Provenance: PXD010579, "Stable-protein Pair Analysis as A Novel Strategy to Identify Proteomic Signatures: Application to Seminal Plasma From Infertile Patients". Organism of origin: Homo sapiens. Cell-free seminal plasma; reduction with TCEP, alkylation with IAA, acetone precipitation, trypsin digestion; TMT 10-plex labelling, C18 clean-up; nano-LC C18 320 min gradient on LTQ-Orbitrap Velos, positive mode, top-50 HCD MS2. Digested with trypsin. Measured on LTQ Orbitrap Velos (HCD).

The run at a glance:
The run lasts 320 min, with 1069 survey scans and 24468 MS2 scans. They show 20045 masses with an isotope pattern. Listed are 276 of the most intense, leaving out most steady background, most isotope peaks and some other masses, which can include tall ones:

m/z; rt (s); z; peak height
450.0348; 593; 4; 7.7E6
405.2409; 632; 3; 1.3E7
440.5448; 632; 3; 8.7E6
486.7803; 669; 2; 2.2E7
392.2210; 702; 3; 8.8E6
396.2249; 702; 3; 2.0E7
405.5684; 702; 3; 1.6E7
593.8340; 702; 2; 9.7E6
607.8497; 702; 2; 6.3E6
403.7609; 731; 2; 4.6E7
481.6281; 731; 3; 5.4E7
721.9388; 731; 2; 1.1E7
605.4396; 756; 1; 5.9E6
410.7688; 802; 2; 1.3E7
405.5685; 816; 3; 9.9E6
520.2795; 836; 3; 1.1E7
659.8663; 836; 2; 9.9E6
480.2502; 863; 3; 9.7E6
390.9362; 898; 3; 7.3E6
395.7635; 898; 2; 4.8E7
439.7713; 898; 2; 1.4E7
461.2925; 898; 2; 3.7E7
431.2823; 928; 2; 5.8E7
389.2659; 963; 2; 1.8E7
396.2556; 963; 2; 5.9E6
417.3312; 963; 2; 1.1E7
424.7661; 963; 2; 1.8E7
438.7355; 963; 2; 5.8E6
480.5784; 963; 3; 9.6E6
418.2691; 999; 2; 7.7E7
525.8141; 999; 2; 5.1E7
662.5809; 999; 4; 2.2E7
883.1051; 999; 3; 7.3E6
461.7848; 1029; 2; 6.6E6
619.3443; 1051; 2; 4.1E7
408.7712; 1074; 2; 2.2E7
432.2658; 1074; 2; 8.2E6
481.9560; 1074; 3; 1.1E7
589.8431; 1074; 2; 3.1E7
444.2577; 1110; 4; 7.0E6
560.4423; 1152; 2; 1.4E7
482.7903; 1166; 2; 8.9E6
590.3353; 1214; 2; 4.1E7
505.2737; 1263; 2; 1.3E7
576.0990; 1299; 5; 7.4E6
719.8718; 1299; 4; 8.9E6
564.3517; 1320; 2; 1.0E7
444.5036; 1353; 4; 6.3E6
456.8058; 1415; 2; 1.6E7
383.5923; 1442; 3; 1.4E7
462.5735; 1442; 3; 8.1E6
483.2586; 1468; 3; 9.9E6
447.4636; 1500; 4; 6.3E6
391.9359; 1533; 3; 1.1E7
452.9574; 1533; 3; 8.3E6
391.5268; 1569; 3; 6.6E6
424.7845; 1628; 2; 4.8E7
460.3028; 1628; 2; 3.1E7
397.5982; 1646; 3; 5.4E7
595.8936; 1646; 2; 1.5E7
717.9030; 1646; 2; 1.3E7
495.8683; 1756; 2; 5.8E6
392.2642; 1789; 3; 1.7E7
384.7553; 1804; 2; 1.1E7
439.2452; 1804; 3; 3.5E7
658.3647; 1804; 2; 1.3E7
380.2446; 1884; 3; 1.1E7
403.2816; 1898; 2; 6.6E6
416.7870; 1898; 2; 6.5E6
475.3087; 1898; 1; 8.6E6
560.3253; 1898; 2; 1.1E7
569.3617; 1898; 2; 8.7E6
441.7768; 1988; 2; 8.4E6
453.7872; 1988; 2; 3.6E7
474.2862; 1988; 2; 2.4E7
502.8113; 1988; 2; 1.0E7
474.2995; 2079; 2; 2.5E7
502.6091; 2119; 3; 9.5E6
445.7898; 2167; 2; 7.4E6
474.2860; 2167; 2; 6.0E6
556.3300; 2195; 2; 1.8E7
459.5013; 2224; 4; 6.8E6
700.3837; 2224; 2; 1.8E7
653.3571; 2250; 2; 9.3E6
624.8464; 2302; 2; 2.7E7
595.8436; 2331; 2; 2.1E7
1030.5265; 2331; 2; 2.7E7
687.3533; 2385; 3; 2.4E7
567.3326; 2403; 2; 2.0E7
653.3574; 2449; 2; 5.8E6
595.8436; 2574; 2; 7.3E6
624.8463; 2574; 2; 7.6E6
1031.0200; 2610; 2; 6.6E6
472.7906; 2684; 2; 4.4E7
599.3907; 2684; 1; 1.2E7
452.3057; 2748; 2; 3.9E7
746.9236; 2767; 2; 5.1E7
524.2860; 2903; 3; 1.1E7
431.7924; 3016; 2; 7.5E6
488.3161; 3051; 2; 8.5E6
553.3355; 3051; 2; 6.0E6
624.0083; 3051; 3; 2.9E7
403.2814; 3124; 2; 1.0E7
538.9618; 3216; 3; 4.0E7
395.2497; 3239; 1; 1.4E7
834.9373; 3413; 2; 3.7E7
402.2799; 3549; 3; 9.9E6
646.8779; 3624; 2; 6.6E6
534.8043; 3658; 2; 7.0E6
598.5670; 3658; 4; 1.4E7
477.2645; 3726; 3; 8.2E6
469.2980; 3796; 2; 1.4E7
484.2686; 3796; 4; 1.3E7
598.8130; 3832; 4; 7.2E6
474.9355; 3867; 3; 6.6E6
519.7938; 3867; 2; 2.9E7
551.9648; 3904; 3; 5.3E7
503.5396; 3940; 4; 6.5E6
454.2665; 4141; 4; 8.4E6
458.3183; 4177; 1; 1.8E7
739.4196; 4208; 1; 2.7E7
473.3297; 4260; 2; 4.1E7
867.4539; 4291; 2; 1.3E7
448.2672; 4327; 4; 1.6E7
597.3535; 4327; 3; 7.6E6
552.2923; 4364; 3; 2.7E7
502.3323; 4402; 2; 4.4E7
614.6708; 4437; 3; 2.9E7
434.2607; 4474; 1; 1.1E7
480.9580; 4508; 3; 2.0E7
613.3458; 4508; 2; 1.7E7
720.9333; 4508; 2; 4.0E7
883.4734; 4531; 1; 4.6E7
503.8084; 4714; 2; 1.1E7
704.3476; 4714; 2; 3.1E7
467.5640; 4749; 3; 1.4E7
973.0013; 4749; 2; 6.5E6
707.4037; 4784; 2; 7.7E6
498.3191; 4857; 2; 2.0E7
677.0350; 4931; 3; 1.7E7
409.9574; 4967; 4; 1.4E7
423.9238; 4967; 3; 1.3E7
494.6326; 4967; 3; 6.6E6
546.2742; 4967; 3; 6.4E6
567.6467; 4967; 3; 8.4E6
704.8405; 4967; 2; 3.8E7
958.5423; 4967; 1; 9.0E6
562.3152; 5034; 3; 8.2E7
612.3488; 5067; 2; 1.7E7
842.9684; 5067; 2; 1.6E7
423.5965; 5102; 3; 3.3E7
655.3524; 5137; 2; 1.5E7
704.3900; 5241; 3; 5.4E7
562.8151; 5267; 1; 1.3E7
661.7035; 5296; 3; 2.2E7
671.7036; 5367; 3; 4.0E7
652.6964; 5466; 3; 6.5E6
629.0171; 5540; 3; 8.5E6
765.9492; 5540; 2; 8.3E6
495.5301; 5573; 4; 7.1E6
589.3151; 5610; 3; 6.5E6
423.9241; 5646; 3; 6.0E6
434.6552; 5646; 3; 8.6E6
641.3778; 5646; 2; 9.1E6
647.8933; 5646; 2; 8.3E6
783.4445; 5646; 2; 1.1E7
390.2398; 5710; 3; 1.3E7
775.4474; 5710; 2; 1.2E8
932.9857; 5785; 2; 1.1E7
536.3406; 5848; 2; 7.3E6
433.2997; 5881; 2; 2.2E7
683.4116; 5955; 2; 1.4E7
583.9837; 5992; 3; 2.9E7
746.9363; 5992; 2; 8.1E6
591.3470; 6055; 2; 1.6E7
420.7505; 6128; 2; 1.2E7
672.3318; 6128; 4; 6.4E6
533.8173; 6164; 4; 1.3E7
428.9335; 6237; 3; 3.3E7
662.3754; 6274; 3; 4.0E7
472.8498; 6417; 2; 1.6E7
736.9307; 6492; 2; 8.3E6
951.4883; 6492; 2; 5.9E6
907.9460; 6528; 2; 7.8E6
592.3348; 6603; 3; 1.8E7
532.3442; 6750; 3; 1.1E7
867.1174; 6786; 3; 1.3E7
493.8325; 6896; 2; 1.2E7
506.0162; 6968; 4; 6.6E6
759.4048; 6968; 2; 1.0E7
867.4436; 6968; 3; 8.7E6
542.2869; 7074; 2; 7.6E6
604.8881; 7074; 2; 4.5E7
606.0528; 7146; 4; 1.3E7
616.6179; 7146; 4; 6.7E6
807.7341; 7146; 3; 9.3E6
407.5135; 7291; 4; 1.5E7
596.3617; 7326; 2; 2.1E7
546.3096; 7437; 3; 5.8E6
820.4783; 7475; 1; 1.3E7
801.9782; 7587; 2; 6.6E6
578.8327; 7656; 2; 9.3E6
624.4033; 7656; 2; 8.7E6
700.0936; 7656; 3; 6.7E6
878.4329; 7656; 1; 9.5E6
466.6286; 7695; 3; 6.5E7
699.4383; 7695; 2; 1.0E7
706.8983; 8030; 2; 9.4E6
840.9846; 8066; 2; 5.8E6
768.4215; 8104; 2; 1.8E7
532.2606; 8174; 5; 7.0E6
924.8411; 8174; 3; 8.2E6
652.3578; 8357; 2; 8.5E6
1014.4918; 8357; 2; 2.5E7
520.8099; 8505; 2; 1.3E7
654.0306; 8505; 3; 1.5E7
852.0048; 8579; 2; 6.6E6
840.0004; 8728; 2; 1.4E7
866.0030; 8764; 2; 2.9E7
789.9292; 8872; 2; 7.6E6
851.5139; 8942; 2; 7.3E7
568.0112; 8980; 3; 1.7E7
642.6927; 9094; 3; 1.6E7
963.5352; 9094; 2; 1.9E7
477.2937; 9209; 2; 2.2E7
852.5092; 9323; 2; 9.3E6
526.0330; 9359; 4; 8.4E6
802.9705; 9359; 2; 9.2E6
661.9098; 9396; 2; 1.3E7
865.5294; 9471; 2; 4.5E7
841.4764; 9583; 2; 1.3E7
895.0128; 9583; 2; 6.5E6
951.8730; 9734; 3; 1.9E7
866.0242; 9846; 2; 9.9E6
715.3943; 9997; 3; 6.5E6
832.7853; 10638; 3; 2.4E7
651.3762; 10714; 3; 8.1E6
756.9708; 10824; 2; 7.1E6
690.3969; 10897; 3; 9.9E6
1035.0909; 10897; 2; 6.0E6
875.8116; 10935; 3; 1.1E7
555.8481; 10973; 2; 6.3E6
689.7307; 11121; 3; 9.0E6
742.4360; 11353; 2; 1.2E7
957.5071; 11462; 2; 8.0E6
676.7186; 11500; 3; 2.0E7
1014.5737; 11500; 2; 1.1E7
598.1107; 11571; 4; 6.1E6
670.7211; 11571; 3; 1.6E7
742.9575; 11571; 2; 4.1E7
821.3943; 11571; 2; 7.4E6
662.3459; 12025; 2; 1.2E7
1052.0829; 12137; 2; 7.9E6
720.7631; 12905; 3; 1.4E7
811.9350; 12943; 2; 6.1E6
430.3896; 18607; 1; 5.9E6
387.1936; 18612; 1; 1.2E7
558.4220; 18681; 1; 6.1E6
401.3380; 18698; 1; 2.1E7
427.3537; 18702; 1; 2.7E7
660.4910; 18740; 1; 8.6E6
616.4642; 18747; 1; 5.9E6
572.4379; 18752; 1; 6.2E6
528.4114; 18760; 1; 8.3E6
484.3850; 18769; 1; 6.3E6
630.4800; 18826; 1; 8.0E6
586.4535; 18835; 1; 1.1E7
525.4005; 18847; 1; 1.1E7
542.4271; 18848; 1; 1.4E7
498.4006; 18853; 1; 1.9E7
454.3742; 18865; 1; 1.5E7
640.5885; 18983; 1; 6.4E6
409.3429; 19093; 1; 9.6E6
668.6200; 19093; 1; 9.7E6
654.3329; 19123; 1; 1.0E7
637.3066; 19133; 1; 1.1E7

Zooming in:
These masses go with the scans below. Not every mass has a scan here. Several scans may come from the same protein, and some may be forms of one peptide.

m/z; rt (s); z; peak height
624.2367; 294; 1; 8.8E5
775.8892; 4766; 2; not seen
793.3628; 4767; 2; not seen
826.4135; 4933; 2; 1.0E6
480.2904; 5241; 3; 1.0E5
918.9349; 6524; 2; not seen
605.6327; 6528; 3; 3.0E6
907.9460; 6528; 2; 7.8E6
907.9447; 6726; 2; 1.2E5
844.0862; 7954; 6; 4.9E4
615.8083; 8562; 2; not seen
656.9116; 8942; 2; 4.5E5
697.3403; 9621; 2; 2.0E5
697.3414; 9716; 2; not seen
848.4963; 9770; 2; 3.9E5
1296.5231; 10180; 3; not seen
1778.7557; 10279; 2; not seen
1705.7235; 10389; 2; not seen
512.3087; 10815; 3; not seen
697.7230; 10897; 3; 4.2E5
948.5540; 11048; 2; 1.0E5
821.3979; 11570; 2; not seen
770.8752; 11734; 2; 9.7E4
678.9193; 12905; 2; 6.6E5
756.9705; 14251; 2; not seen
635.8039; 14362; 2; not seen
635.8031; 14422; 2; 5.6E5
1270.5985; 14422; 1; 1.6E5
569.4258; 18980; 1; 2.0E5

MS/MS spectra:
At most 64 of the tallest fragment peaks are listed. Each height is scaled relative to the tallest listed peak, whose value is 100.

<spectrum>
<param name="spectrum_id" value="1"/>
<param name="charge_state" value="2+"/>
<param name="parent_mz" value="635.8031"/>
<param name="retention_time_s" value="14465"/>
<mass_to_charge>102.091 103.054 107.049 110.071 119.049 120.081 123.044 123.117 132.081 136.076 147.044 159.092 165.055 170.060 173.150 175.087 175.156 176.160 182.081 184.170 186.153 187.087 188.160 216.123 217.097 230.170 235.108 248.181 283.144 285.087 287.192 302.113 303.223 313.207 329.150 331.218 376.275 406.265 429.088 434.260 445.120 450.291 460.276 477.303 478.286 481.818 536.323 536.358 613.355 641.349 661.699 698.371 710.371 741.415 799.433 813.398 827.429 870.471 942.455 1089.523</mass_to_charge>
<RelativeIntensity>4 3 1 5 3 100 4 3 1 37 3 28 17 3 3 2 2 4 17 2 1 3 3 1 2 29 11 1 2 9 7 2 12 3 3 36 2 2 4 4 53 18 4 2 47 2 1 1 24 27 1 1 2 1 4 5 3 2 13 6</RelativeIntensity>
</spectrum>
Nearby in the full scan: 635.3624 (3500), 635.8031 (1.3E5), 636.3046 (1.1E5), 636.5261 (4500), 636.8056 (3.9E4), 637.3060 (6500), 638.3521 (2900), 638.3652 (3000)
Ions assigned: 120.08 (Imm-F), 136.08 (Imm-Y), 159.09 (Imm-W), 182.08 (y1), 230.17 (whole tag), 302.11 (WD internal), 303.22 (a1), 329.15 (y2), 331.22 (b1), 450.29 (a2), 460.28 (b2-H2O), 478.29 (b2), 613.36 (a3), 641.35 (b3), 799.43 (a4), 827.43 (b4), 942.46 (b5), 1089.52 (b6)
Peptide matches:
  [TMT6plex]-TFYWDFY (0.98)
Source protein: Prolactin-inducible protein (PIP, P12273)

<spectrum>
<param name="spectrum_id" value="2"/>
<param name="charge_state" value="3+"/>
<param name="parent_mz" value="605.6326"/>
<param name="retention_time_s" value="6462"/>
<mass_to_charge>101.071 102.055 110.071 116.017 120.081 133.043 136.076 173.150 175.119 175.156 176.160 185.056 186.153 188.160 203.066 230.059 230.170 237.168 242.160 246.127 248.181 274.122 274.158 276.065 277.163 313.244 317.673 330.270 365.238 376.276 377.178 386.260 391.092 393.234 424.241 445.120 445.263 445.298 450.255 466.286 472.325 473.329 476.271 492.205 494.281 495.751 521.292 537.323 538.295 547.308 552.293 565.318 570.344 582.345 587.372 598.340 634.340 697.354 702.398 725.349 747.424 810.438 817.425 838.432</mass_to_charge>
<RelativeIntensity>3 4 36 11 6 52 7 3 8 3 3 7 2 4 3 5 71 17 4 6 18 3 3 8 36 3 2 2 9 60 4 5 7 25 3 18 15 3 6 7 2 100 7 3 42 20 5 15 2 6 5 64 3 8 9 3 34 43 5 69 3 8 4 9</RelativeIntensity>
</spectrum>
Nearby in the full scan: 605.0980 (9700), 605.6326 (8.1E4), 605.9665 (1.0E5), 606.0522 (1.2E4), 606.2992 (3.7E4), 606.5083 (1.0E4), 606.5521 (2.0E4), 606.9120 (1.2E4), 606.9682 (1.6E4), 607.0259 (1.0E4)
Ions assigned: 133.04 (Imm-C(cam)), 136.08 (Imm-Y), 230.17 (whole tag), 237.17 (y2^2), 246.13 (C[Carbamidomethyl]L-CO internal), 274.12 (C[Carbamidomethyl]L internal), 276.07 (C[Carbamidomethyl]D internal), 365.24 (a1), 376.28 (y1), 391.09 (C[Carbamidomethyl]DD internal), 393.23 (b1), 466.29 (a2), 473.33 (y2), 476.27 (b2-H2O), 494.28 (b2), 537.32 (a3), 547.31 (b3-H2O), 565.32 (b3), 570.34 (y3-NH3), 587.37 (y3), 697.35 (a4), 702.40 (y4), 725.35 (b4), 810.44 (a5), 817.43 (y5), 838.43 (b5)
Peptide matches:
  [TMT6plex]-YTAC[Carbamidomethyl]LC[Carbamidomethyl]DDNPK[TMT6plex] (0.99)
Source protein: Prolactin-inducible protein (PIP, P12273)

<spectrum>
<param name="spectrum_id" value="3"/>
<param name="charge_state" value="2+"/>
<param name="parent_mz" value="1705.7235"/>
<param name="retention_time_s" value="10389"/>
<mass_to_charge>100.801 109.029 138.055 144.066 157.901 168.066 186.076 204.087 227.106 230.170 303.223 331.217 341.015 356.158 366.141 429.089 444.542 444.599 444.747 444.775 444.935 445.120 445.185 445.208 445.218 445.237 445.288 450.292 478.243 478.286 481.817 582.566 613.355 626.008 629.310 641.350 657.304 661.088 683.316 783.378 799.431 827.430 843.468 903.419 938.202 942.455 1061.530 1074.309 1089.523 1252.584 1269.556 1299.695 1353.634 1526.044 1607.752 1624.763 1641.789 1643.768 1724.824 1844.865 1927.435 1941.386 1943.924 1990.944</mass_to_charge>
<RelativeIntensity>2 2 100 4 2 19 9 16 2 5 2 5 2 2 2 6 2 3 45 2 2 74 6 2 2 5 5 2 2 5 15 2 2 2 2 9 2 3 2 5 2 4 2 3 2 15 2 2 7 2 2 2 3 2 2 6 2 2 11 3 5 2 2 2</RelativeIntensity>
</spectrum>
Ions assigned: 138.06 (HexNAc fragment), 144.07 (HexNAc fragment), 168.07 (HexNAc-2H2O), 186.08 (HexNAc-H2O), 204.09 (HexNAc), 230.17 (whole tag), 303.22 (a1), 331.22 (b1), 366.14 (HexHexNAc), 450.29 (a2), 478.29 (b2), 613.36 (a3), 641.35 (b3), 683.32 (y5-NH3), 799.43 (a4), 827.43 (b4), 942.46 (b5), 1061.53 (a6), 1089.52 (b6), 1252.58 (b7), 1353.63 (b8), 1641.79 (Y0), 1844.87 (Y1)
Peptide matches:
  [TMT6plex]-TFYWDFYTN[Glycan:HexNAc4Hex5Fuc1]R (0.90)
Source protein: Prolactin-inducible protein (PIP, P12273)

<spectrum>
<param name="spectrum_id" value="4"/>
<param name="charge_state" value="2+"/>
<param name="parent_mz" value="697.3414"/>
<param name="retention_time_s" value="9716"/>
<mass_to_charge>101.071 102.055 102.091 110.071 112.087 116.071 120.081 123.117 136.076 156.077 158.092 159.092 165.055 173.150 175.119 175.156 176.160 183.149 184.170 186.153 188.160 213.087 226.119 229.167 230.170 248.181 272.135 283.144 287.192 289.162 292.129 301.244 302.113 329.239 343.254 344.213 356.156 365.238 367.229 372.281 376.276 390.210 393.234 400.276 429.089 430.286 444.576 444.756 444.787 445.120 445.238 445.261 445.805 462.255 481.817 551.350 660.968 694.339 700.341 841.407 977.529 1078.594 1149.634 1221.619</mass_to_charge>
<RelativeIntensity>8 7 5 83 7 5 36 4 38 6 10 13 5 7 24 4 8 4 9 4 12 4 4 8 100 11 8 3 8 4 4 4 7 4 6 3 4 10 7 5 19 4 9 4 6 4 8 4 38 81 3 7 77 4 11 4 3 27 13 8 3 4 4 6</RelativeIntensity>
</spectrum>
Ions assigned: 112.09 (Imm-R-NH3), 120.08 (Imm-F), 136.08 (Imm-Y), 158.09 (y1-NH3), 159.09 (Imm-W), 175.12 (y1), 230.17 (whole tag), 272.14 (y2-NH3), 289.16 (y2), 365.24 (a1), 390.21 (y3), 393.23 (b1), 694.34 (b3), 700.34 (y5), 841.41 (b4)
Peptide matches:
  [TMT6plex]-YWDFYTNR (0.99)
Source protein: Prolactin-inducible protein (PIP, P12273)

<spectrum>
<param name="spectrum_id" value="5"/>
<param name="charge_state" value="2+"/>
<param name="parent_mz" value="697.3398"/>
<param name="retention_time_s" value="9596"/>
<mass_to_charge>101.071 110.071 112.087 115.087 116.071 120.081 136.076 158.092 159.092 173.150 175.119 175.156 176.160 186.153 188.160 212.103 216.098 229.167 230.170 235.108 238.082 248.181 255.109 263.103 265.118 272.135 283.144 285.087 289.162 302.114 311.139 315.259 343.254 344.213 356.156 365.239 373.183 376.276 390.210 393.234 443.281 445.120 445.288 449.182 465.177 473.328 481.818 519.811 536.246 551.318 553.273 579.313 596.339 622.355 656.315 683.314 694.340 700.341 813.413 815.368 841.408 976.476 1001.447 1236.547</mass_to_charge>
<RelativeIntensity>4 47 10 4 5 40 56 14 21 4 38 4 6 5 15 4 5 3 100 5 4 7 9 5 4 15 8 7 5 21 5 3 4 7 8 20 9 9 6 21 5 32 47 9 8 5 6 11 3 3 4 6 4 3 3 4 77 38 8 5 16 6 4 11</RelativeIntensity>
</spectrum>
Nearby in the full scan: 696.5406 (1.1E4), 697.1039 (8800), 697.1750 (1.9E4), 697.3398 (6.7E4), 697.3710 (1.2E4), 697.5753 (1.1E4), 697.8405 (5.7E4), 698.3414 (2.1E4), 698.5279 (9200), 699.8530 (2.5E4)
Same precursor as scan 4, but 2 min earlier. The peaks in common include that scan's b1, b3, b4, y1, y2, y3 and y5.
Ions assigned: 112.09 (Imm-R-NH3), 120.08 (Imm-F), 136.08 (Imm-Y), 158.09 (y1-NH3), 159.09 (Imm-W), 175.12 (y1), 216.10 (TN internal), 230.17 (whole tag), 235.11 (DF-CO internal), 263.10 (DF internal), 265.12 (YT internal), 272.14 (y2-NH3), 283.14 (FY-CO internal), 289.16 (y2), 302.11 (WD internal), 311.14 (FY internal), 365.24 (a1), 373.18 (y3-NH3), 390.21 (y3), 393.23 (b1), 449.18 (WDF internal), 536.25 (y4-NH3), 551.32 (a2), 553.27 (y4), 579.31 (b2), 683.31 (y5-NH3), 694.34 (b3), 700.34 (y5), 813.41 (a4), 815.37 (y6), 841.41 (b4), 1001.45 (y7)
Peptide matches:
  [TMT6plex]-YWDFYTNR (0.99)
Source protein: Prolactin-inducible protein (PIP, P12273)

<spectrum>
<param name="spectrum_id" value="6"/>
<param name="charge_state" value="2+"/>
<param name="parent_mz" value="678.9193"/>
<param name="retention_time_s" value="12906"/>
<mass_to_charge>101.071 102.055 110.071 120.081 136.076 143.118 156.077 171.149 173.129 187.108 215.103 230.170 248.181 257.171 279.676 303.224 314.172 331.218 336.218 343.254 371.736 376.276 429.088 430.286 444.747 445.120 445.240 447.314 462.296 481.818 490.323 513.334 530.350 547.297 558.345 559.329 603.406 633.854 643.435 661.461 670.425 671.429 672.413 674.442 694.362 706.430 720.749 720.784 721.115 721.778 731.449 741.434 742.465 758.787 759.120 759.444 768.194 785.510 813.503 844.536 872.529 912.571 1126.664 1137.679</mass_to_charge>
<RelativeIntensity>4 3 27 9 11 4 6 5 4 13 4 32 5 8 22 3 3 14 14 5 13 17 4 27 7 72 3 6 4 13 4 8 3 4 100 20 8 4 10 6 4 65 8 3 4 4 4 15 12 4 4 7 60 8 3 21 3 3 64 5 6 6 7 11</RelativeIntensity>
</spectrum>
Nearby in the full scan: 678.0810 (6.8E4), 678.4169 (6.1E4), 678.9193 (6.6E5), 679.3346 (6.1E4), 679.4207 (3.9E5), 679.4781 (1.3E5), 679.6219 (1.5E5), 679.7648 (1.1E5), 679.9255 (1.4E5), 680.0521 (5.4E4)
Ions assigned: 101.07 (Imm-Q), 187.11 (VD-CO internal), 215.10 (VD internal), 230.17 (whole tag), 303.22 (a1), 314.17 (VVD internal), 331.22 (b1), 430.29 (b2), 530.35 (a3), 558.35 (b3), 643.44 (a4), 671.43 (b4), 742.47 (b5), 785.51 (a6), 813.50 (b6), 912.57 (b7), 1126.66 (b9)
Peptide matches:
  [TMT6plex]-TVQIAAVVDVI (0.99)
Source protein: Prolactin-inducible protein (PIP, P12273)

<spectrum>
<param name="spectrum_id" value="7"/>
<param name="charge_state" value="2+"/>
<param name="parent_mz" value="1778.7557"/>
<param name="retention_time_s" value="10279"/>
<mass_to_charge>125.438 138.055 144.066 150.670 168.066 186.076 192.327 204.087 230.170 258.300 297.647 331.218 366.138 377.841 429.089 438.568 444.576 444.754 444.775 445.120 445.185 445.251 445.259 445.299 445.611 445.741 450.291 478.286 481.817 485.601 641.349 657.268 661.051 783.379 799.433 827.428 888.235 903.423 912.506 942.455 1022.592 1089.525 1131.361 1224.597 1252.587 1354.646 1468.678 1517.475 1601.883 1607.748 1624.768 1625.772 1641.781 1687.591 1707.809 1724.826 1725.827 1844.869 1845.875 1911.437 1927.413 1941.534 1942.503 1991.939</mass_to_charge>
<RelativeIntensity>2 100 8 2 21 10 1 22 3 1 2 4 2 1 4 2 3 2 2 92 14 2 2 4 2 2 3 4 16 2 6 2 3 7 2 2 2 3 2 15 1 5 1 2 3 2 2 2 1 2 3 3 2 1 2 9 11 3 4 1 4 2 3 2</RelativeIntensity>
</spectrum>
Ions assigned: 138.06 (HexNAc fragment), 144.07 (HexNAc fragment), 168.07 (HexNAc-2H2O), 186.08 (HexNAc-H2O), 204.09 (HexNAc), 230.17 (whole tag), 331.22 (b1), 366.14 (HexHexNAc), 450.29 (a2), 478.29 (b2), 641.35 (b3), 799.43 (a4), 827.43 (b4), 942.46 (b5), 1089.53 (b6), 1224.60 (a7), 1252.59 (b7), 1641.78 (Y0), 1844.87 (Y1), 1845.88 (Y1 M+1)
Peptide matches:
  [TMT6plex]-TFYWDFYTNR, glycosylated (about 1915 Da of glycan, composition uncertain) (0.90)
Source protein: Prolactin-inducible protein (PIP, P12273)

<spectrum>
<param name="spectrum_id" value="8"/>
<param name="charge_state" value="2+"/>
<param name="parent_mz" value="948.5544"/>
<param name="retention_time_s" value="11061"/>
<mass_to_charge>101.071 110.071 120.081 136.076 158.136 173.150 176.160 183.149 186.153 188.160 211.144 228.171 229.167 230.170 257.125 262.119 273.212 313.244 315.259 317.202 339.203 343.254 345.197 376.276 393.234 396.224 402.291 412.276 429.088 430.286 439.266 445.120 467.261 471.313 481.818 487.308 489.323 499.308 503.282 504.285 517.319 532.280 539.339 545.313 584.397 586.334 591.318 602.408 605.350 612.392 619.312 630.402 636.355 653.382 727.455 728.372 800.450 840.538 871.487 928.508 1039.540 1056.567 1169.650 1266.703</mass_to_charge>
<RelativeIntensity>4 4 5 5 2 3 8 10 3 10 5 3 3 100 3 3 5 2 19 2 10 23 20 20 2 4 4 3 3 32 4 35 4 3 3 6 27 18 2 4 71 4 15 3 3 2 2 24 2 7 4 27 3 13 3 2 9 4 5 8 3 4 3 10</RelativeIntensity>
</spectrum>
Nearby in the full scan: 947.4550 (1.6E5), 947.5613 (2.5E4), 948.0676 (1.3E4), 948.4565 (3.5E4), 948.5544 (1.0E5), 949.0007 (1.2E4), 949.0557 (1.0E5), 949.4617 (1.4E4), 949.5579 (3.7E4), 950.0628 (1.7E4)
Ions assigned: 101.07 (Imm-Q), 120.08 (Imm-F), 136.08 (Imm-Y), 183.15 (IP-CO internal), 211.14 (IP internal), 230.17 (whole tag), 257.13 (QGA internal), 262.12 (FN internal), 315.26 (a1), 339.20 (PLQ internal), 343.25 (b1), 376.28 (y1), 396.22 (PLQG internal), 402.29 (a2), 412.28 (b2-H2O), 430.29 (b2), 467.26 (PLQGA internal), 489.32 (a3), 499.31 (b3-H2O), 517.32 (b3), 539.34 (y2), 602.41 (a4), 612.39 (b4-H2O), 630.40 (b4), 636.36 (y3-NH3), 653.38 (y3), 727.46 (b5), 800.45 (y4), 840.54 (b6), 871.49 (y5), 928.51 (y6), 1039.54 (y7-NH3), 1056.57 (y7), 1169.65 (y8), 1266.70 (y9)
Peptide matches:
  [TMT6plex]-ISSIPLQGAFNYK[TMT6plex] (0.99)
Source protein: Prolactin-inducible protein (PIP, P12273)

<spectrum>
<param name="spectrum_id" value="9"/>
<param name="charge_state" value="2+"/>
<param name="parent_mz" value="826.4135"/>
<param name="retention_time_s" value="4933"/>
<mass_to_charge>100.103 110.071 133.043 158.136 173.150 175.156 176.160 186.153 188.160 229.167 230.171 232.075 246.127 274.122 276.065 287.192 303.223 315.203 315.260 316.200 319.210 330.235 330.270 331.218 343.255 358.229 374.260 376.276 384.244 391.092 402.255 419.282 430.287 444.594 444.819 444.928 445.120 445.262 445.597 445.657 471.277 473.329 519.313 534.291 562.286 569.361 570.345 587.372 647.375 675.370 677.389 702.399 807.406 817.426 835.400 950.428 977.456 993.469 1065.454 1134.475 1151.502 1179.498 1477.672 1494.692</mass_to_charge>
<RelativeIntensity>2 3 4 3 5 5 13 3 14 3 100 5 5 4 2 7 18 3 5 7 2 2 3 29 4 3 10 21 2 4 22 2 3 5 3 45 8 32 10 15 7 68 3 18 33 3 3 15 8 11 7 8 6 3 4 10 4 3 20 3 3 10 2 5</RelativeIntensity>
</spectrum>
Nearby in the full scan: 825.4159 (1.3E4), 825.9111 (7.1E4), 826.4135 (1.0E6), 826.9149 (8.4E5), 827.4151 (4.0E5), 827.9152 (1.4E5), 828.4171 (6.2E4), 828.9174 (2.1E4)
Compared with scan 2, this peptide measures about 163.06 Da lighter. The peaks in common include scan 2's y1, y2, y3, y4 and y5. Moved by the same mass: that scan's b2 to 331.22 (b1 here), b3 to 402.26 (b2 here), b4 to 562.29 (b3 here), b5 to 675.37 (b4 here).
Ions assigned: 133.04 (Imm-C(cam)), 230.17 (whole tag), 232.08 (AC[Carbamidomethyl] internal), 246.13 (C[Carbamidomethyl]L-CO internal), 274.12 (C[Carbamidomethyl]L internal), 276.07 (C[Carbamidomethyl]D internal), 303.22 (a1), 331.22 (b1), 374.26 (a2), 376.28 (y1), 384.24 (b2-H2O), 391.09 (C[Carbamidomethyl]DD internal), 402.26 (b2), 473.33 (y2), 534.29 (a3), 562.29 (b3), 569.36 (y3-H2O), 570.35 (y3-NH3), 587.37 (y3), 647.38 (a4), 675.37 (b4), 702.40 (y4), 807.41 (a5), 817.43 (y5), 835.40 (b5), 950.43 (b6), 977.46 (y6), 1065.45 (b7), 1151.50 (a8), 1179.50 (b8)
Peptide matches:
  [TMT6plex]-TAC[Carbamidomethyl]LC[Carbamidomethyl]DDNPK[TMT6plex] (0.99)
Source protein: Prolactin-inducible protein (PIP, P12273)

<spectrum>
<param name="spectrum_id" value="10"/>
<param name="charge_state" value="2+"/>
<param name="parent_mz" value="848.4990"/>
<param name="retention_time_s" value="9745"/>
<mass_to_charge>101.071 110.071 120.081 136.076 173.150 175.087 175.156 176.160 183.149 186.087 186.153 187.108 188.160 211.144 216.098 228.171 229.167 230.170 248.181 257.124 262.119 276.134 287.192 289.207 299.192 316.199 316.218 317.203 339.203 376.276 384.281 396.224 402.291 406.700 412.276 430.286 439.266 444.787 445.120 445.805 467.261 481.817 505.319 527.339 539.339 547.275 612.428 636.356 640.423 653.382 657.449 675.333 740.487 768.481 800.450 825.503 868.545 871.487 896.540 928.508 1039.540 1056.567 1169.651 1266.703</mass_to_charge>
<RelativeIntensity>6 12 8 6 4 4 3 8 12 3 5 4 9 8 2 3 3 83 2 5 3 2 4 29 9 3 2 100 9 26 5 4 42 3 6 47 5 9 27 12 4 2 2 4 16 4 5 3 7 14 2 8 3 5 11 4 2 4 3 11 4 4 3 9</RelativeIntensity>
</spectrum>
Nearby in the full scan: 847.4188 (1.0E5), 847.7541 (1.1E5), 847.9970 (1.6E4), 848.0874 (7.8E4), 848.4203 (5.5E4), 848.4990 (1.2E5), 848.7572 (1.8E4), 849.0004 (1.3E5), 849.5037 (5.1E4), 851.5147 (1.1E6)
Against scan 8, the neutral mass is about 200.11 Da lighter. Recurring here: scan 8's y2, y3, y4, y5, y6, y7, y8 and y9. Shifted by that mass: scan 8's b3 to 317.20 (b1 here), b4 to 430.29 (b2 here), b5 to 527.34 (b3 here), b6 to 640.42 (b4 here).
Ions assigned: 101.07 (Imm-Q), 120.08 (Imm-F), 136.08 (Imm-Y), 183.15 (IP-CO internal), 186.09 (QG internal), 211.14 (IP internal), 230.17 (whole tag), 257.12 (QGA internal), 262.12 (FN internal), 276.13 (GAF internal), 289.21 (a1), 317.20 (b1), 339.20 (PLQ internal), 376.28 (y1), 396.22 (PLQG internal), 402.29 (a2), 412.28 (b2-H2O), 430.29 (b2), 467.26 (PLQGA internal), 527.34 (b3), 539.34 (y2), 612.43 (a4), 636.36 (y3-NH3), 640.42 (b4), 653.38 (y3), 740.49 (a5), 768.48 (b5), 800.45 (y4), 825.50 (b6), 868.55 (a7), 871.49 (y5), 896.54 (b7), 928.51 (y6), 1039.54 (y7-NH3), 1056.57 (y7), 1169.65 (y8), 1266.70 (y9)
Peptide matches:
  [TMT6plex]-SIPLQGAFNYK[TMT6plex] (0.99)
Source protein: Prolactin-inducible protein (PIP, P12273)

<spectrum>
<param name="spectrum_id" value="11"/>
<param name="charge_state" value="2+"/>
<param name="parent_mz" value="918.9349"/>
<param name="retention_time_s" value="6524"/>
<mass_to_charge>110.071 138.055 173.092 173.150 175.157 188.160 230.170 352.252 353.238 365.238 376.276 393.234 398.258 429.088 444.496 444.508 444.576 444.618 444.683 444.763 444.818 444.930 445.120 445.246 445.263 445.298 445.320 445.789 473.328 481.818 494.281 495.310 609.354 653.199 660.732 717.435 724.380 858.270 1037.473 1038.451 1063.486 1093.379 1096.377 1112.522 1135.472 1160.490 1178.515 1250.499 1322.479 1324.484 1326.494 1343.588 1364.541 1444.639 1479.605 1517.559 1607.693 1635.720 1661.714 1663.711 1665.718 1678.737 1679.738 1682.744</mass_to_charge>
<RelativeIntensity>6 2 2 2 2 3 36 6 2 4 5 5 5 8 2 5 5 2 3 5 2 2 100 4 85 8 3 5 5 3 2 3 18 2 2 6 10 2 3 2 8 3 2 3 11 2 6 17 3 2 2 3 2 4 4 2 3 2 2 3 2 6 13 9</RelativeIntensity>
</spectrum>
Ions assigned: 230.17 (whole tag), 365.24 (a1), 376.28 (y1), 393.23 (b1), 473.33 (y2), 494.28 (b2), 724.38 (y4), 1112.52 (y7), 1250.50 (b8), 1343.59 (y9), 1364.54 (b9), 1444.64 (y10)
Peptide matches:
  [TMT6plex]-YTAC[Carbamidomethyl]LC[Carbamidomethyl]DDNPK[TMT6plex], carrying a sodium ion in place of a proton (+21.982 Da) at an undetermined site (0.40)
Source protein: Prolactin-inducible protein (PIP, P12273), if the peptide is right

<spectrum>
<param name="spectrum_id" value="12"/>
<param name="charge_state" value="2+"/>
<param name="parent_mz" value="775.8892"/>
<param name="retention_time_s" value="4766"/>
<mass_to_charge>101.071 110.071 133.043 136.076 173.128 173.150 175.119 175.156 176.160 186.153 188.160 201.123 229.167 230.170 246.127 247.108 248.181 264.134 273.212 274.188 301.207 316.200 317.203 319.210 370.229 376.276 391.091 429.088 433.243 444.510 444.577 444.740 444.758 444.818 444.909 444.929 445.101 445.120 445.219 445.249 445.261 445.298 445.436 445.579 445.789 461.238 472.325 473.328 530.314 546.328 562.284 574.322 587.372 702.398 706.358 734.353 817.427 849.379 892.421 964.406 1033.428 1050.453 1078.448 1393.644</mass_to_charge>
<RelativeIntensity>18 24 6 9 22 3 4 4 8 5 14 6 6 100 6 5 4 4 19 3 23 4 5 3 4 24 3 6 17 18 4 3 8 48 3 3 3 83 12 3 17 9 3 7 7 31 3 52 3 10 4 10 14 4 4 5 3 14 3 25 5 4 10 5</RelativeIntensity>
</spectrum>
Relative to scan 9, this peptide measures about 101.05 Da lighter. Shared peaks include that scan's y1, y2, y3, y4 and y5. Moved by the same mass: scan 9's b2 to 301.21 (b1 here), b3 to 461.24 (b2 here), b4 to 574.32 (b3 here), b5 to 734.35 (b4 here), b6 to 849.38 (b5 here).
Ions assigned: 133.04 (Imm-C(cam)), 230.17 (whole tag), 273.21 (a1), 301.21 (b1), 376.28 (y1), 391.09 (C[Carbamidomethyl]DD internal), 433.24 (a2), 461.24 (b2), 473.33 (y2), 546.33 (a3), 574.32 (b3), 587.37 (y3), 702.40 (y4), 706.36 (a4), 734.35 (b4), 817.43 (y5), 849.38 (b5), 964.41 (b6), 1050.45 (a7), 1078.45 (b7)
Peptide matches:
  [TMT6plex]-AC[Carbamidomethyl]LC[Carbamidomethyl]DDNPK[TMT6plex] (0.99)
Source protein: Prolactin-inducible protein (PIP, P12273)

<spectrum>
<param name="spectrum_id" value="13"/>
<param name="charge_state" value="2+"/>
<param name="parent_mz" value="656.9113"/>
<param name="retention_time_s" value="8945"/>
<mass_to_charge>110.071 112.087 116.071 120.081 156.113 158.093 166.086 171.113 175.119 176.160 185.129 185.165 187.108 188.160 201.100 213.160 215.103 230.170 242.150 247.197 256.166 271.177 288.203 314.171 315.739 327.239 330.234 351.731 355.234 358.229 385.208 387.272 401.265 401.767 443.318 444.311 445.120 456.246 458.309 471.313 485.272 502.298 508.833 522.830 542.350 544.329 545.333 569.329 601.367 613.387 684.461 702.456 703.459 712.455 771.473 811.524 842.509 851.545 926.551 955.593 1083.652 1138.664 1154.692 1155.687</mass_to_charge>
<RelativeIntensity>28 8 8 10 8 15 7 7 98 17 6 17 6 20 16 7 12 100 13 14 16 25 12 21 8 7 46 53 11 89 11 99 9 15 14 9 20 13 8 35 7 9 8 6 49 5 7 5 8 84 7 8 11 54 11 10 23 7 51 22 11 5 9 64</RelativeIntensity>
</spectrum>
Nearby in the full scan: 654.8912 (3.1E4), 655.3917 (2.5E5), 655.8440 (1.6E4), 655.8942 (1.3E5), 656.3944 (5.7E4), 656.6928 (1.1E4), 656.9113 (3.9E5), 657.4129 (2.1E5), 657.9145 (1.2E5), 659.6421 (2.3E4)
Ions assigned: 112.09 (Imm-R-NH3), 158.09 (y1-NH3), 171.11 (AV internal), 175.12 (y1), 185.13 (IA internal), 185.17 (VI-CO internal), 187.11 (VD-CO internal), 213.16 (VI internal), 215.10 (VD internal), 230.17 (whole tag), 242.15 (AAV internal), 256.17 (IAA internal), 271.18 (y2-NH3), 288.20 (y2), 314.17 (VVD internal), 330.23 (a1), 355.23 (IAAV internal), 358.23 (b1), 385.21 (AVVD internal), 387.27 (y3), 443.32 (a2), 471.31 (b2), 485.27 (y4-NH3), 502.30 (y4), 542.35 (b3), 601.37 (y5), 613.39 (b4), 684.46 (a5), 712.46 (b5), 771.47 (y7), 811.52 (b6), 842.51 (y8), 926.55 (b7), 955.59 (y9)
Peptide matches:
  [TMT6plex]-QIAAVVDVIR (0.99)
Source protein: Prolactin-inducible protein (PIP, P12273)

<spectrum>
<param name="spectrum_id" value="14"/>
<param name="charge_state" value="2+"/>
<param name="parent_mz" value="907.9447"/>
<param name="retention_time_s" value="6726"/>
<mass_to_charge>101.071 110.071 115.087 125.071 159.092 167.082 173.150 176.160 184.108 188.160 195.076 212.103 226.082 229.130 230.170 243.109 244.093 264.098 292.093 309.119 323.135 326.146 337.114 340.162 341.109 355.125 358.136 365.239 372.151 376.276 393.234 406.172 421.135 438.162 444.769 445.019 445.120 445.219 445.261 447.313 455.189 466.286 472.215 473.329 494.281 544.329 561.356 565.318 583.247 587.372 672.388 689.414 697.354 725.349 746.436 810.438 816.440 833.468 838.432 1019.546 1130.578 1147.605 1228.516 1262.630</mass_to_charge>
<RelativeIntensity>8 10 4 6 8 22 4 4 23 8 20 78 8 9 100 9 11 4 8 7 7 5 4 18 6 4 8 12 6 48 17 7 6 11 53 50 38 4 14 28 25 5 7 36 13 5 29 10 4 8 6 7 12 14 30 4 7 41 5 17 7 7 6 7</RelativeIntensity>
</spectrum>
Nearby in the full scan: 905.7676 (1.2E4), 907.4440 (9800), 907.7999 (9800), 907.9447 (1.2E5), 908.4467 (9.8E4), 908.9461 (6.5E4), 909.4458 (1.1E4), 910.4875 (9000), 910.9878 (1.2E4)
The same neutral mass as scan 2, in a different charge state, but 4 min later. The peaks in common include scan 2's b1, b2, b3, b4, b5, y1, y2 and y3.
Ions assigned: 230.17 (whole tag), 365.24 (a1), 376.28 (y1), 393.23 (b1), 466.29 (a2), 473.33 (y2), 494.28 (b2), 565.32 (b3), 587.37 (y3), 697.35 (a4), 725.35 (b4), 810.44 (a5), 838.43 (b5), 1228.52 (b8)
Peptide matches:
  [TMT6plex]-YTAC[Carbamidomethyl]LC[Carbamidomethyl]DDNPK[TMT6plex] (0.99)
Source protein: Prolactin-inducible protein (PIP, P12273)

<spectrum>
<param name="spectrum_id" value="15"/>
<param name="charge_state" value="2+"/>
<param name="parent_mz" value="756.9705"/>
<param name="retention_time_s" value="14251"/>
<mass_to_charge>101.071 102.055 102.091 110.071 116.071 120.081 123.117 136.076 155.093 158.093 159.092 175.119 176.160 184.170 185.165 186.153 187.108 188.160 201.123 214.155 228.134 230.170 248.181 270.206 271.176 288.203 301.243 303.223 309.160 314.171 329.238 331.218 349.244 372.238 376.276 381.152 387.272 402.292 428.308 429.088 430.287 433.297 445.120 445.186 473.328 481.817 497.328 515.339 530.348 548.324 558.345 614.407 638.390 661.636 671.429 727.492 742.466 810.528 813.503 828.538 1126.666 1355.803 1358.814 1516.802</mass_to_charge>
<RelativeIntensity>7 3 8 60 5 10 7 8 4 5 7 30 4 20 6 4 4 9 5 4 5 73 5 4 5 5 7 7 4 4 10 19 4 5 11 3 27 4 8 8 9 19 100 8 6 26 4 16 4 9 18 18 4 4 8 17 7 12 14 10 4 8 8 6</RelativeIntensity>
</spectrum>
Compared with scan 6, the neutral mass is about 156.10 Da heavier. Recurring here: that scan's b1, b2, b3, b4, b5, b6 and b9.
Ions assigned: 101.07 (Imm-Q), 158.09 (y1-NH3), 175.12 (y1), 230.17 (whole tag), 271.18 (y2-NH3), 288.20 (y2), 303.22 (a1), 314.17 (VVD internal), 331.22 (b1), 387.27 (y3), 402.29 (a2), 430.29 (b2), 530.35 (a3), 558.35 (b3), 671.43 (b4), 742.47 (b5), 813.50 (b6), 1126.67 (b9)
Peptide matches:
  [TMT6plex]-TVQIAAVVDVIR (0.99)
Source protein: Prolactin-inducible protein (PIP, P12273)

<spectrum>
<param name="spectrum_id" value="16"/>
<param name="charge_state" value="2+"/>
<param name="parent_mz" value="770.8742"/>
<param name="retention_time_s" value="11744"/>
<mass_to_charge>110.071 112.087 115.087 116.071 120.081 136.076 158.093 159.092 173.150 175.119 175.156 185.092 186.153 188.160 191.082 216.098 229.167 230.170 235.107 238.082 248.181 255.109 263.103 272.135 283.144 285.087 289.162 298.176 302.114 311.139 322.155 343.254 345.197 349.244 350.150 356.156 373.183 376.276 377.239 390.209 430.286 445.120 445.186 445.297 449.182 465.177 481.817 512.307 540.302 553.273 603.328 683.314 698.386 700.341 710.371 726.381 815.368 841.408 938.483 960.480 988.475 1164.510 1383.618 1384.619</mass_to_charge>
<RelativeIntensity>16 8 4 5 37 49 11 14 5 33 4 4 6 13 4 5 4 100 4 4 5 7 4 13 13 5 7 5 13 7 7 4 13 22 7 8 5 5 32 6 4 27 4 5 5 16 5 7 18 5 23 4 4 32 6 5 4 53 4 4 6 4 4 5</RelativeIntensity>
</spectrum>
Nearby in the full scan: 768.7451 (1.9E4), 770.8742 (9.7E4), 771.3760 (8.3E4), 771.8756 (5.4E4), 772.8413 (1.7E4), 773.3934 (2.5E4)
Against scan 4, this peptide measures about 147.07 Da heavier. The peaks in common include that scan's y1, y2, y3 and y5. Shifted by that mass: that scan's b1 to 540.30 (b2 here), b3 to 841.41 (b4 here), b4 to 988.48 (b5 here).
Ions assigned: 112.09 (Imm-R-NH3), 120.08 (Imm-F), 136.08 (Imm-Y), 158.09 (y1-NH3), 159.09 (Imm-W), 175.12 (y1), 216.10 (TN internal), 230.17 (whole tag), 235.11 (DF-CO internal), 263.10 (DF internal), 272.14 (y2-NH3), 283.14 (FY-CO internal), 289.16 (y2), 302.11 (WD internal), 311.14 (FY internal), 322.16 (YW-CO internal), 349.24 (a1), 350.15 (YW internal), 373.18 (y3-NH3), 377.24 (b1), 390.21 (y3), 449.18 (WDF internal), 465.18 (YWD internal), 512.31 (a2), 540.30 (b2), 553.27 (y4), 683.31 (y5-NH3), 698.39 (a3), 700.34 (y5), 726.38 (b3), 815.37 (y6), 841.41 (b4), 960.48 (a5), 988.48 (b5), 1164.51 (y8)
Peptide matches:
  [TMT6plex]-FYWDFYTNR (0.99)
Source protein: Prolactin-inducible protein (PIP, P12273)

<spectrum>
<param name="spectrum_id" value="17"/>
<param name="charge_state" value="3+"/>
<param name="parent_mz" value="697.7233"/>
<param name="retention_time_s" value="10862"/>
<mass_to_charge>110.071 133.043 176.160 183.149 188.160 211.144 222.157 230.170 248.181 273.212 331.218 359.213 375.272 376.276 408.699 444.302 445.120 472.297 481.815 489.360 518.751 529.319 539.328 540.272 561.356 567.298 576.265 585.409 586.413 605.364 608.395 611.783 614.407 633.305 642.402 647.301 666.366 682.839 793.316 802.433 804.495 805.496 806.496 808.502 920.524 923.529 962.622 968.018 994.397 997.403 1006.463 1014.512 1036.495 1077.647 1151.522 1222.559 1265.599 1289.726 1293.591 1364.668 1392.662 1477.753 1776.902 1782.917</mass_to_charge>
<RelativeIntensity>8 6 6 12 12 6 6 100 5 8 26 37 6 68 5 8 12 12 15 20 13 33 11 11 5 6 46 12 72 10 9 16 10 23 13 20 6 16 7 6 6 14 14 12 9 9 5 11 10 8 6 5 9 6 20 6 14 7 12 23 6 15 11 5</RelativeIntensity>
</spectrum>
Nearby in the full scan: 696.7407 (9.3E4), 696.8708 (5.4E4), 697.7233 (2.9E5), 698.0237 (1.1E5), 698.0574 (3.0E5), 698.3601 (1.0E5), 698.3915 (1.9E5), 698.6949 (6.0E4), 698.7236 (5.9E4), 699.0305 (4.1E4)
Ions assigned: 133.04 (Imm-C(cam)), 230.17 (whole tag), 331.22 (a1), 359.21 (b1), 376.28 (y1), 444.30 (a2), 472.30 (b2), 489.36 (y2), 529.32 (b3), 539.33 (y8^2), 586.41 (y3), 614.41 (a4), 642.40 (b4), 802.43 (b5), 1014.51 (b7), 1077.65 (y8), 1151.52 (b8), 1222.56 (b9), 1265.60 (a10), 1289.73 (y10), 1293.59 (b10), 1364.67 (a11), 1392.66 (b11)
Peptide matches:
  [TMT6plex]-ELGIC[Carbamidomethyl]PDDAAVIPIK[TMT6plex] plus a sodium ion in place of a proton (+21.982 Da), site not determined (0.90)
Source protein: Prolactin-inducible protein (PIP, P12273)

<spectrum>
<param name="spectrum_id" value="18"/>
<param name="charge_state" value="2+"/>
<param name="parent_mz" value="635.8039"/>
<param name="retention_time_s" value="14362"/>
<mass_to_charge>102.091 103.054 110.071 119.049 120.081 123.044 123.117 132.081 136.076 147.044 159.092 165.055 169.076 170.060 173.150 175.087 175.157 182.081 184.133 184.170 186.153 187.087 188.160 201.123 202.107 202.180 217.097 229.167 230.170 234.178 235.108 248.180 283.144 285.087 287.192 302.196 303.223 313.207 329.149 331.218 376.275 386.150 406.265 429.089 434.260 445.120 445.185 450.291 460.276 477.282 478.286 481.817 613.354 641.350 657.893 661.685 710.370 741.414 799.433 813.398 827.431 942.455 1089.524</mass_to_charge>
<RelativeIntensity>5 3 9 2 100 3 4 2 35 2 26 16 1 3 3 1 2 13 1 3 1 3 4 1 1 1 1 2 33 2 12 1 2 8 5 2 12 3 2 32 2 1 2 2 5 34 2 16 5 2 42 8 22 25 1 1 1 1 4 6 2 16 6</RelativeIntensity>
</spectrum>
Same precursor as scan 1, but 2 min earlier. Shared peaks include scan 1's b1, b2, b3, b4, b5, b6, y1 and y2.
Ions assigned: 120.08 (Imm-F), 136.08 (Imm-Y), 159.09 (Imm-W), 182.08 (y1), 230.17 (whole tag), 303.22 (a1), 329.15 (y2), 331.22 (b1), 450.29 (a2), 460.28 (b2-H2O), 478.29 (b2), 613.35 (a3), 641.35 (b3), 799.43 (a4), 827.43 (b4), 942.46 (b5), 1089.52 (b6)
Peptide matches:
  [TMT6plex]-TFYWDFY (0.98)
Source protein: Prolactin-inducible protein (PIP, P12273)

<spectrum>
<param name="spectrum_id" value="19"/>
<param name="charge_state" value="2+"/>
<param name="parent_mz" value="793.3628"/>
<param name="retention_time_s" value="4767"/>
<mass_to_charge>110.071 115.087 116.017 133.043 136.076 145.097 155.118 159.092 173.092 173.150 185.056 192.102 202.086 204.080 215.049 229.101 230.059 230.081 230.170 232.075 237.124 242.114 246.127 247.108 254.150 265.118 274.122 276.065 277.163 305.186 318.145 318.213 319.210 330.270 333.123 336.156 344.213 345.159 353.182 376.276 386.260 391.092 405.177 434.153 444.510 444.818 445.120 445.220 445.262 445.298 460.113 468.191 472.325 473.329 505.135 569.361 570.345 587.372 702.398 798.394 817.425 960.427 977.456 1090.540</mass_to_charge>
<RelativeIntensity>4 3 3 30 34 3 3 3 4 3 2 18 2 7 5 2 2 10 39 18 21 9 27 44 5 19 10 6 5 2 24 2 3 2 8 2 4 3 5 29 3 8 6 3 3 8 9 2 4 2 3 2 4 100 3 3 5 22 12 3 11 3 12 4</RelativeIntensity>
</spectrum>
Relative to scan 14, this peptide measures about 229.16 Da lighter. The peaks in common include scan 14's y1, y2 and y3. Shifted by that mass: that scan's b2 to 265.12, b3 to 336.16.
Ions assigned: 133.04 (Imm-C(cam)), 136.08 (Imm-Y), 145.10 (TA-CO internal), 173.09 (TA internal), 204.08 (AC[Carbamidomethyl]-CO internal), 230.17 (whole tag), 232.08 (AC[Carbamidomethyl] internal), 237.12 (a2), 246.13 (C[Carbamidomethyl]L-CO internal), 247.11 (b2-H2O), 265.12 (b2), 274.12 (C[Carbamidomethyl]L internal), 276.07 (C[Carbamidomethyl]D internal), 318.15 (b3-H2O), 333.12 (TAC[Carbamidomethyl] internal), 336.16 (b3), 345.16 (AC[Carbamidomethyl]L internal), 376.28 (y1), 391.09 (C[Carbamidomethyl]DD internal), 434.15 (C[Carbamidomethyl]LC[Carbamidomethyl] internal), 473.33 (y2), 505.14 (C[Carbamidomethyl]DDN internal), 569.36 (y3-H2O), 570.35 (y3-NH3), 587.37 (y3), 702.40 (y4), 817.43 (y5), 960.43 (y6-NH3), 977.46 (y6), 1090.54 (y7)
Peptide matches:
  YTAC[Carbamidomethyl]LC[Carbamidomethyl]DDNPK[TMT6plex] (0.99)
Source protein: Prolactin-inducible protein (PIP, P12273)

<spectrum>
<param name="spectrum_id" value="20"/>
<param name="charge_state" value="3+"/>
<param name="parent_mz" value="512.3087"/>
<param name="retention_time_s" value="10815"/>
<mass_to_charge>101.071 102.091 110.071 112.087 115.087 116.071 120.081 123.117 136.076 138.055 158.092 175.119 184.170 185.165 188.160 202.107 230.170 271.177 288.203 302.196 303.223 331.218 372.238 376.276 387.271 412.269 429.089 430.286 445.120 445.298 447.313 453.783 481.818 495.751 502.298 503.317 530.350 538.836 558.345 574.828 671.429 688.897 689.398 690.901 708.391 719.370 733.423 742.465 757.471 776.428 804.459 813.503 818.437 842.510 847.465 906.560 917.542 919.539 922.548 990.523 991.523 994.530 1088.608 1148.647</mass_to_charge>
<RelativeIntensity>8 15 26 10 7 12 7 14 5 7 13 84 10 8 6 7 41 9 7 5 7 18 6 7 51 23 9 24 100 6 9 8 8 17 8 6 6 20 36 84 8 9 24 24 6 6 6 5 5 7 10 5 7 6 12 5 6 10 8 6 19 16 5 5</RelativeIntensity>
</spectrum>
Relative to scan 15, the neutral mass is about 21.98 Da heavier. Shared peaks include that scan's b2, b3, b4, b5, b6, y1, y2 and y3. Moved by the same mass: scan 15's b9 to 1148.65.
Ions assigned: 101.07 (Imm-Q), 112.09 (Imm-R-NH3), 158.09 (y1-NH3), 175.12 (y1), 230.17 (whole tag), 271.18 (y2-NH3), 288.20 (y2), 303.22 (a1), 331.22 (b1), 387.27 (y3), 430.29 (b2), 530.35 (a3), 558.35 (b3), 671.43 (b4), 742.47 (b5), 776.43 (y7-NH3), 813.50 (b6), 847.47 (y8-NH3), 1088.61 (y10-NH3), 1148.65 (b9)
Peptide matches:
  [TMT6plex]-TVQIAAVVDVIR and a sodium ion in place of a proton (+21.982 Da), position not fixed by the fragments (0.90)
Source protein: Prolactin-inducible protein (PIP, P12273)

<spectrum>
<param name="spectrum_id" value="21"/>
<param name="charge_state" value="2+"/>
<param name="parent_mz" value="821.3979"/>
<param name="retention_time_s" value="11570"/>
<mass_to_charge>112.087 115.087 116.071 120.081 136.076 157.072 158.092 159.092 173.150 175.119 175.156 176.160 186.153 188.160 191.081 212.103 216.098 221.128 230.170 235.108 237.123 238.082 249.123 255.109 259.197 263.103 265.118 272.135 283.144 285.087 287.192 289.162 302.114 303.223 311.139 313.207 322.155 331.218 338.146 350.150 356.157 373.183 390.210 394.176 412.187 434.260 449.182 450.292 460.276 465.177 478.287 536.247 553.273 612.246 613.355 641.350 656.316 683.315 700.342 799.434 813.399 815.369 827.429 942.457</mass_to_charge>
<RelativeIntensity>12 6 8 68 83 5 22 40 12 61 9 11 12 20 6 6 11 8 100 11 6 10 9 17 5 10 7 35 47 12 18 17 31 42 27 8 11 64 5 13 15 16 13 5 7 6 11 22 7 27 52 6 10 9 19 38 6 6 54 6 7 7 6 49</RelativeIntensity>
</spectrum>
Against scan 16, this peptide measures about 101.05 Da heavier. Shared peaks include that scan's y1, y2, y3, y4, y5 and y6. Shifted by that mass: that scan's b1 to 478.29 (b2 here), b2 to 641.35 (b3 here), b3 to 827.43 (b4 here), b4 to 942.46 (b5 here).
Ions assigned: 112.09 (Imm-R-NH3), 120.08 (Imm-F), 136.08 (Imm-Y), 158.09 (y1-NH3), 159.09 (Imm-W), 175.12 (y1), 216.10 (TN internal), 230.17 (whole tag), 235.11 (DF-CO internal), 237.12 (YT-CO internal), 263.10 (DF internal), 265.12 (YT internal), 272.14 (y2-NH3), 283.14 (FY-CO internal), 289.16 (y2), 302.11 (WD internal), 303.22 (a1), 311.14 (FY internal), 322.16 (YW-CO internal), 331.22 (b1), 350.15 (YW internal), 373.18 (y3-NH3), 390.21 (y3), 394.18 (FYT-H2O internal), 412.19 (FYT internal), 449.18 (WDF internal), 450.29 (a2), 460.28 (b2-H2O), 465.18 (YWD internal), 478.29 (b2), 536.25 (y4-NH3), 553.27 (y4), 612.25 (FYWD internal), 613.36 (a3), 641.35 (b3), 683.32 (y5-NH3), 700.34 (y5), 799.43 (a4), 815.37 (y6), 827.43 (b4), 942.46 (b5)
Peptide matches:
  [TMT6plex]-TFYWDFYTNR (0.99)
Source protein: Prolactin-inducible protein (PIP, P12273)

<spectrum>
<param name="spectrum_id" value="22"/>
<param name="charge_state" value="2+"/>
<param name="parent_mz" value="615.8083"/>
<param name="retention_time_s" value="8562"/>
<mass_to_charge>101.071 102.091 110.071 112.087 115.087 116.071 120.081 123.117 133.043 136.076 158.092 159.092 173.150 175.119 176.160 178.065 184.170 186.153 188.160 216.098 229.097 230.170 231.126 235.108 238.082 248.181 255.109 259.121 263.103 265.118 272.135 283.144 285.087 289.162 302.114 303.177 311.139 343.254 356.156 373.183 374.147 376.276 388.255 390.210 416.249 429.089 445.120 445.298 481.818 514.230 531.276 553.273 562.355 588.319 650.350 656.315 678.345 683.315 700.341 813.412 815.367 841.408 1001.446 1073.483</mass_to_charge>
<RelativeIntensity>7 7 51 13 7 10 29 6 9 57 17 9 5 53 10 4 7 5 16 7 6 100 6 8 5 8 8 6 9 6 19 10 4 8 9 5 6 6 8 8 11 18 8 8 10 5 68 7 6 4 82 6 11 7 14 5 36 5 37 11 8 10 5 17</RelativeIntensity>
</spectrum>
Against scan 5, this peptide measures about 163.06 Da lighter. Recurring here: that scan's y1, y2, y3, y4, y5 and y6. Moved by the same mass: that scan's b2 to 416.25 (b1 here), b3 to 531.28 (b2 here), b4 to 678.35 (b3 here).
Ions assigned: 112.09 (Imm-R-NH3), 120.08 (Imm-F), 136.08 (Imm-Y), 158.09 (y1-NH3), 159.09 (Imm-W), 175.12 (y1), 216.10 (TN internal), 230.17 (whole tag), 235.11 (DF-CO internal), 263.10 (DF internal), 265.12 (YT internal), 272.14 (y2-NH3), 283.14 (FY-CO internal), 289.16 (y2), 311.14 (FY internal), 373.18 (y3-NH3), 388.26 (a1), 390.21 (y3), 416.25 (b1), 531.28 (b2), 553.27 (y4), 650.35 (a3), 678.35 (b3), 683.32 (y5-NH3), 700.34 (y5), 813.41 (a4), 815.37 (y6), 841.41 (b4)
Peptide matches:
  [TMT6plex]-WDFYTNR (0.99)
Source protein: Prolactin-inducible protein (PIP, P12273)

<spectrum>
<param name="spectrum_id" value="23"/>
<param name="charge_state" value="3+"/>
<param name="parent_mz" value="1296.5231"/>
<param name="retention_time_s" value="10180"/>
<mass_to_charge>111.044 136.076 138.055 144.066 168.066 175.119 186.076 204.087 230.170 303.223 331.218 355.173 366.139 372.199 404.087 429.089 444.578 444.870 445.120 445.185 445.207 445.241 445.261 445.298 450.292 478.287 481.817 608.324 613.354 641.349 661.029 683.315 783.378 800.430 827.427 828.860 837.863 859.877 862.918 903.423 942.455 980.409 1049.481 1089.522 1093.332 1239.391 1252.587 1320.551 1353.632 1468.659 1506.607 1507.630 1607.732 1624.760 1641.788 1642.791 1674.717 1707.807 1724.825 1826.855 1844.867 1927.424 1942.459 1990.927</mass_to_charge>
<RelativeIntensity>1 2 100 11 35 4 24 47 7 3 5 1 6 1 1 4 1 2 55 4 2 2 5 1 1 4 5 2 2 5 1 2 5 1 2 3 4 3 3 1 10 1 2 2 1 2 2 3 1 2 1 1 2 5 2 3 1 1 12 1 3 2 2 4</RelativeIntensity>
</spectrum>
Ions assigned: 136.08 (Imm-Y), 138.06 (HexNAc fragment), 144.07 (HexNAc fragment), 168.07 (HexNAc-2H2O), 175.12 (y1), 186.08 (HexNAc-H2O), 204.09 (HexNAc), 230.17 (whole tag), 303.22 (a1), 331.22 (b1), 366.14 (HexHexNAc), 372.20 (y3-H2O), 450.29 (a2), 478.29 (b2), 613.35 (a3), 641.35 (b3), 683.32 (y5-NH3), 827.43 (b4), 942.46 (b5), 1089.52 (b6), 1252.59 (b7), 1353.63 (b8), 1641.79 (Y0), 1642.79 (Y0 M+1), 1844.87 (Y1)
Peptide matches:
  [TMT6plex]-TFYWDFYTNR, glycosylated (about 2246 Da of glycan, composition uncertain) (0.90)
Source protein: Prolactin-inducible protein (PIP, P12273)

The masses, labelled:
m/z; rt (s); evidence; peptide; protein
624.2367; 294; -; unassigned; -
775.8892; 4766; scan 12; [TMT6plex]-AC[Carbamidomethyl]LC[Carbamidomethyl]DDNPK[TMT6plex]; PIP
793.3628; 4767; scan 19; YTAC[Carbamidomethyl]LC[Carbamidomethyl]DDNPK[TMT6plex]; PIP
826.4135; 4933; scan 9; [TMT6plex]-TAC[Carbamidomethyl]LC[Carbamidomethyl]DDNPK[TMT6plex]; PIP
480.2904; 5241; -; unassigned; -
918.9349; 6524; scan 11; [TMT6plex]-YTAC[Carbamidomethyl]LC[Carbamidomethyl]DDNPK[TMT6plex] plus a sodium ion in place of a proton (+21.982 Da), site not determined (only a guess); PIP, if the peptide is right
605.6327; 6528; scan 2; [TMT6plex]-YTAC[Carbamidomethyl]LC[Carbamidomethyl]DDNPK[TMT6plex]; PIP
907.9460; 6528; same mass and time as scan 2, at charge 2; [TMT6plex]-YTAC[Carbamidomethyl]LC[Carbamidomethyl]DDNPK[TMT6plex]; PIP
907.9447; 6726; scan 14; [TMT6plex]-YTAC[Carbamidomethyl]LC[Carbamidomethyl]DDNPK[TMT6plex]; PIP
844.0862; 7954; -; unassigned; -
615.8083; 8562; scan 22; [TMT6plex]-WDFYTNR; PIP
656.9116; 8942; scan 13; [TMT6plex]-QIAAVVDVIR; PIP
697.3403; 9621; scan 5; [TMT6plex]-YWDFYTNR; PIP
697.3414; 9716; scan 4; [TMT6plex]-YWDFYTNR; PIP
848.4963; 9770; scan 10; [TMT6plex]-SIPLQGAFNYK[TMT6plex]; PIP
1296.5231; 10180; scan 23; [TMT6plex]-TFYWDFYTNR with an N-glycan of about 2246 Da, composition not settled; PIP
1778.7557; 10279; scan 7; [TMT6plex]-TFYWDFYTNR plus an N-glycan near 1915 Da; its composition is open; PIP
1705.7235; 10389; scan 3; [TMT6plex]-TFYWDFYTN[Glycan:HexNAc4Hex5Fuc1]R; PIP
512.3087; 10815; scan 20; [TMT6plex]-TVQIAAVVDVIR with a sodium ion in place of a proton (+21.982 Da); the site is not settled; PIP
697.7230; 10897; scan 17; [TMT6plex]-ELGIC[Carbamidomethyl]PDDAAVIPIK[TMT6plex] plus a sodium ion in place of a proton (+21.982 Da), site not determined; PIP
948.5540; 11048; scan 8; [TMT6plex]-ISSIPLQGAFNYK[TMT6plex]; PIP
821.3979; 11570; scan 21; [TMT6plex]-TFYWDFYTNR; PIP
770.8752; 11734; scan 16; [TMT6plex]-FYWDFYTNR; PIP
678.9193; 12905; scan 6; [TMT6plex]-TVQIAAVVDVI; PIP
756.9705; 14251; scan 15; [TMT6plex]-TVQIAAVVDVIR; PIP
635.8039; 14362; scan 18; [TMT6plex]-TFYWDFY; PIP
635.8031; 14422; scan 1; [TMT6plex]-TFYWDFY; PIP
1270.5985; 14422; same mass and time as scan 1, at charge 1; [TMT6plex]-TFYWDFY; PIP
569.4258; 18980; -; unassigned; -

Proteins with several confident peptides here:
- Scans 1, 2, 3, 4, 5, 6, 7, 8, 9, 10, 12, 13, 14, 15, 16, 17, 18, 19, 20, 21, 22 and 23: 14 peptides of Prolactin-inducible protein (PIP, P12273). These scans cover residues 73-133 of its 146 residues. Scan 11 may belong here too.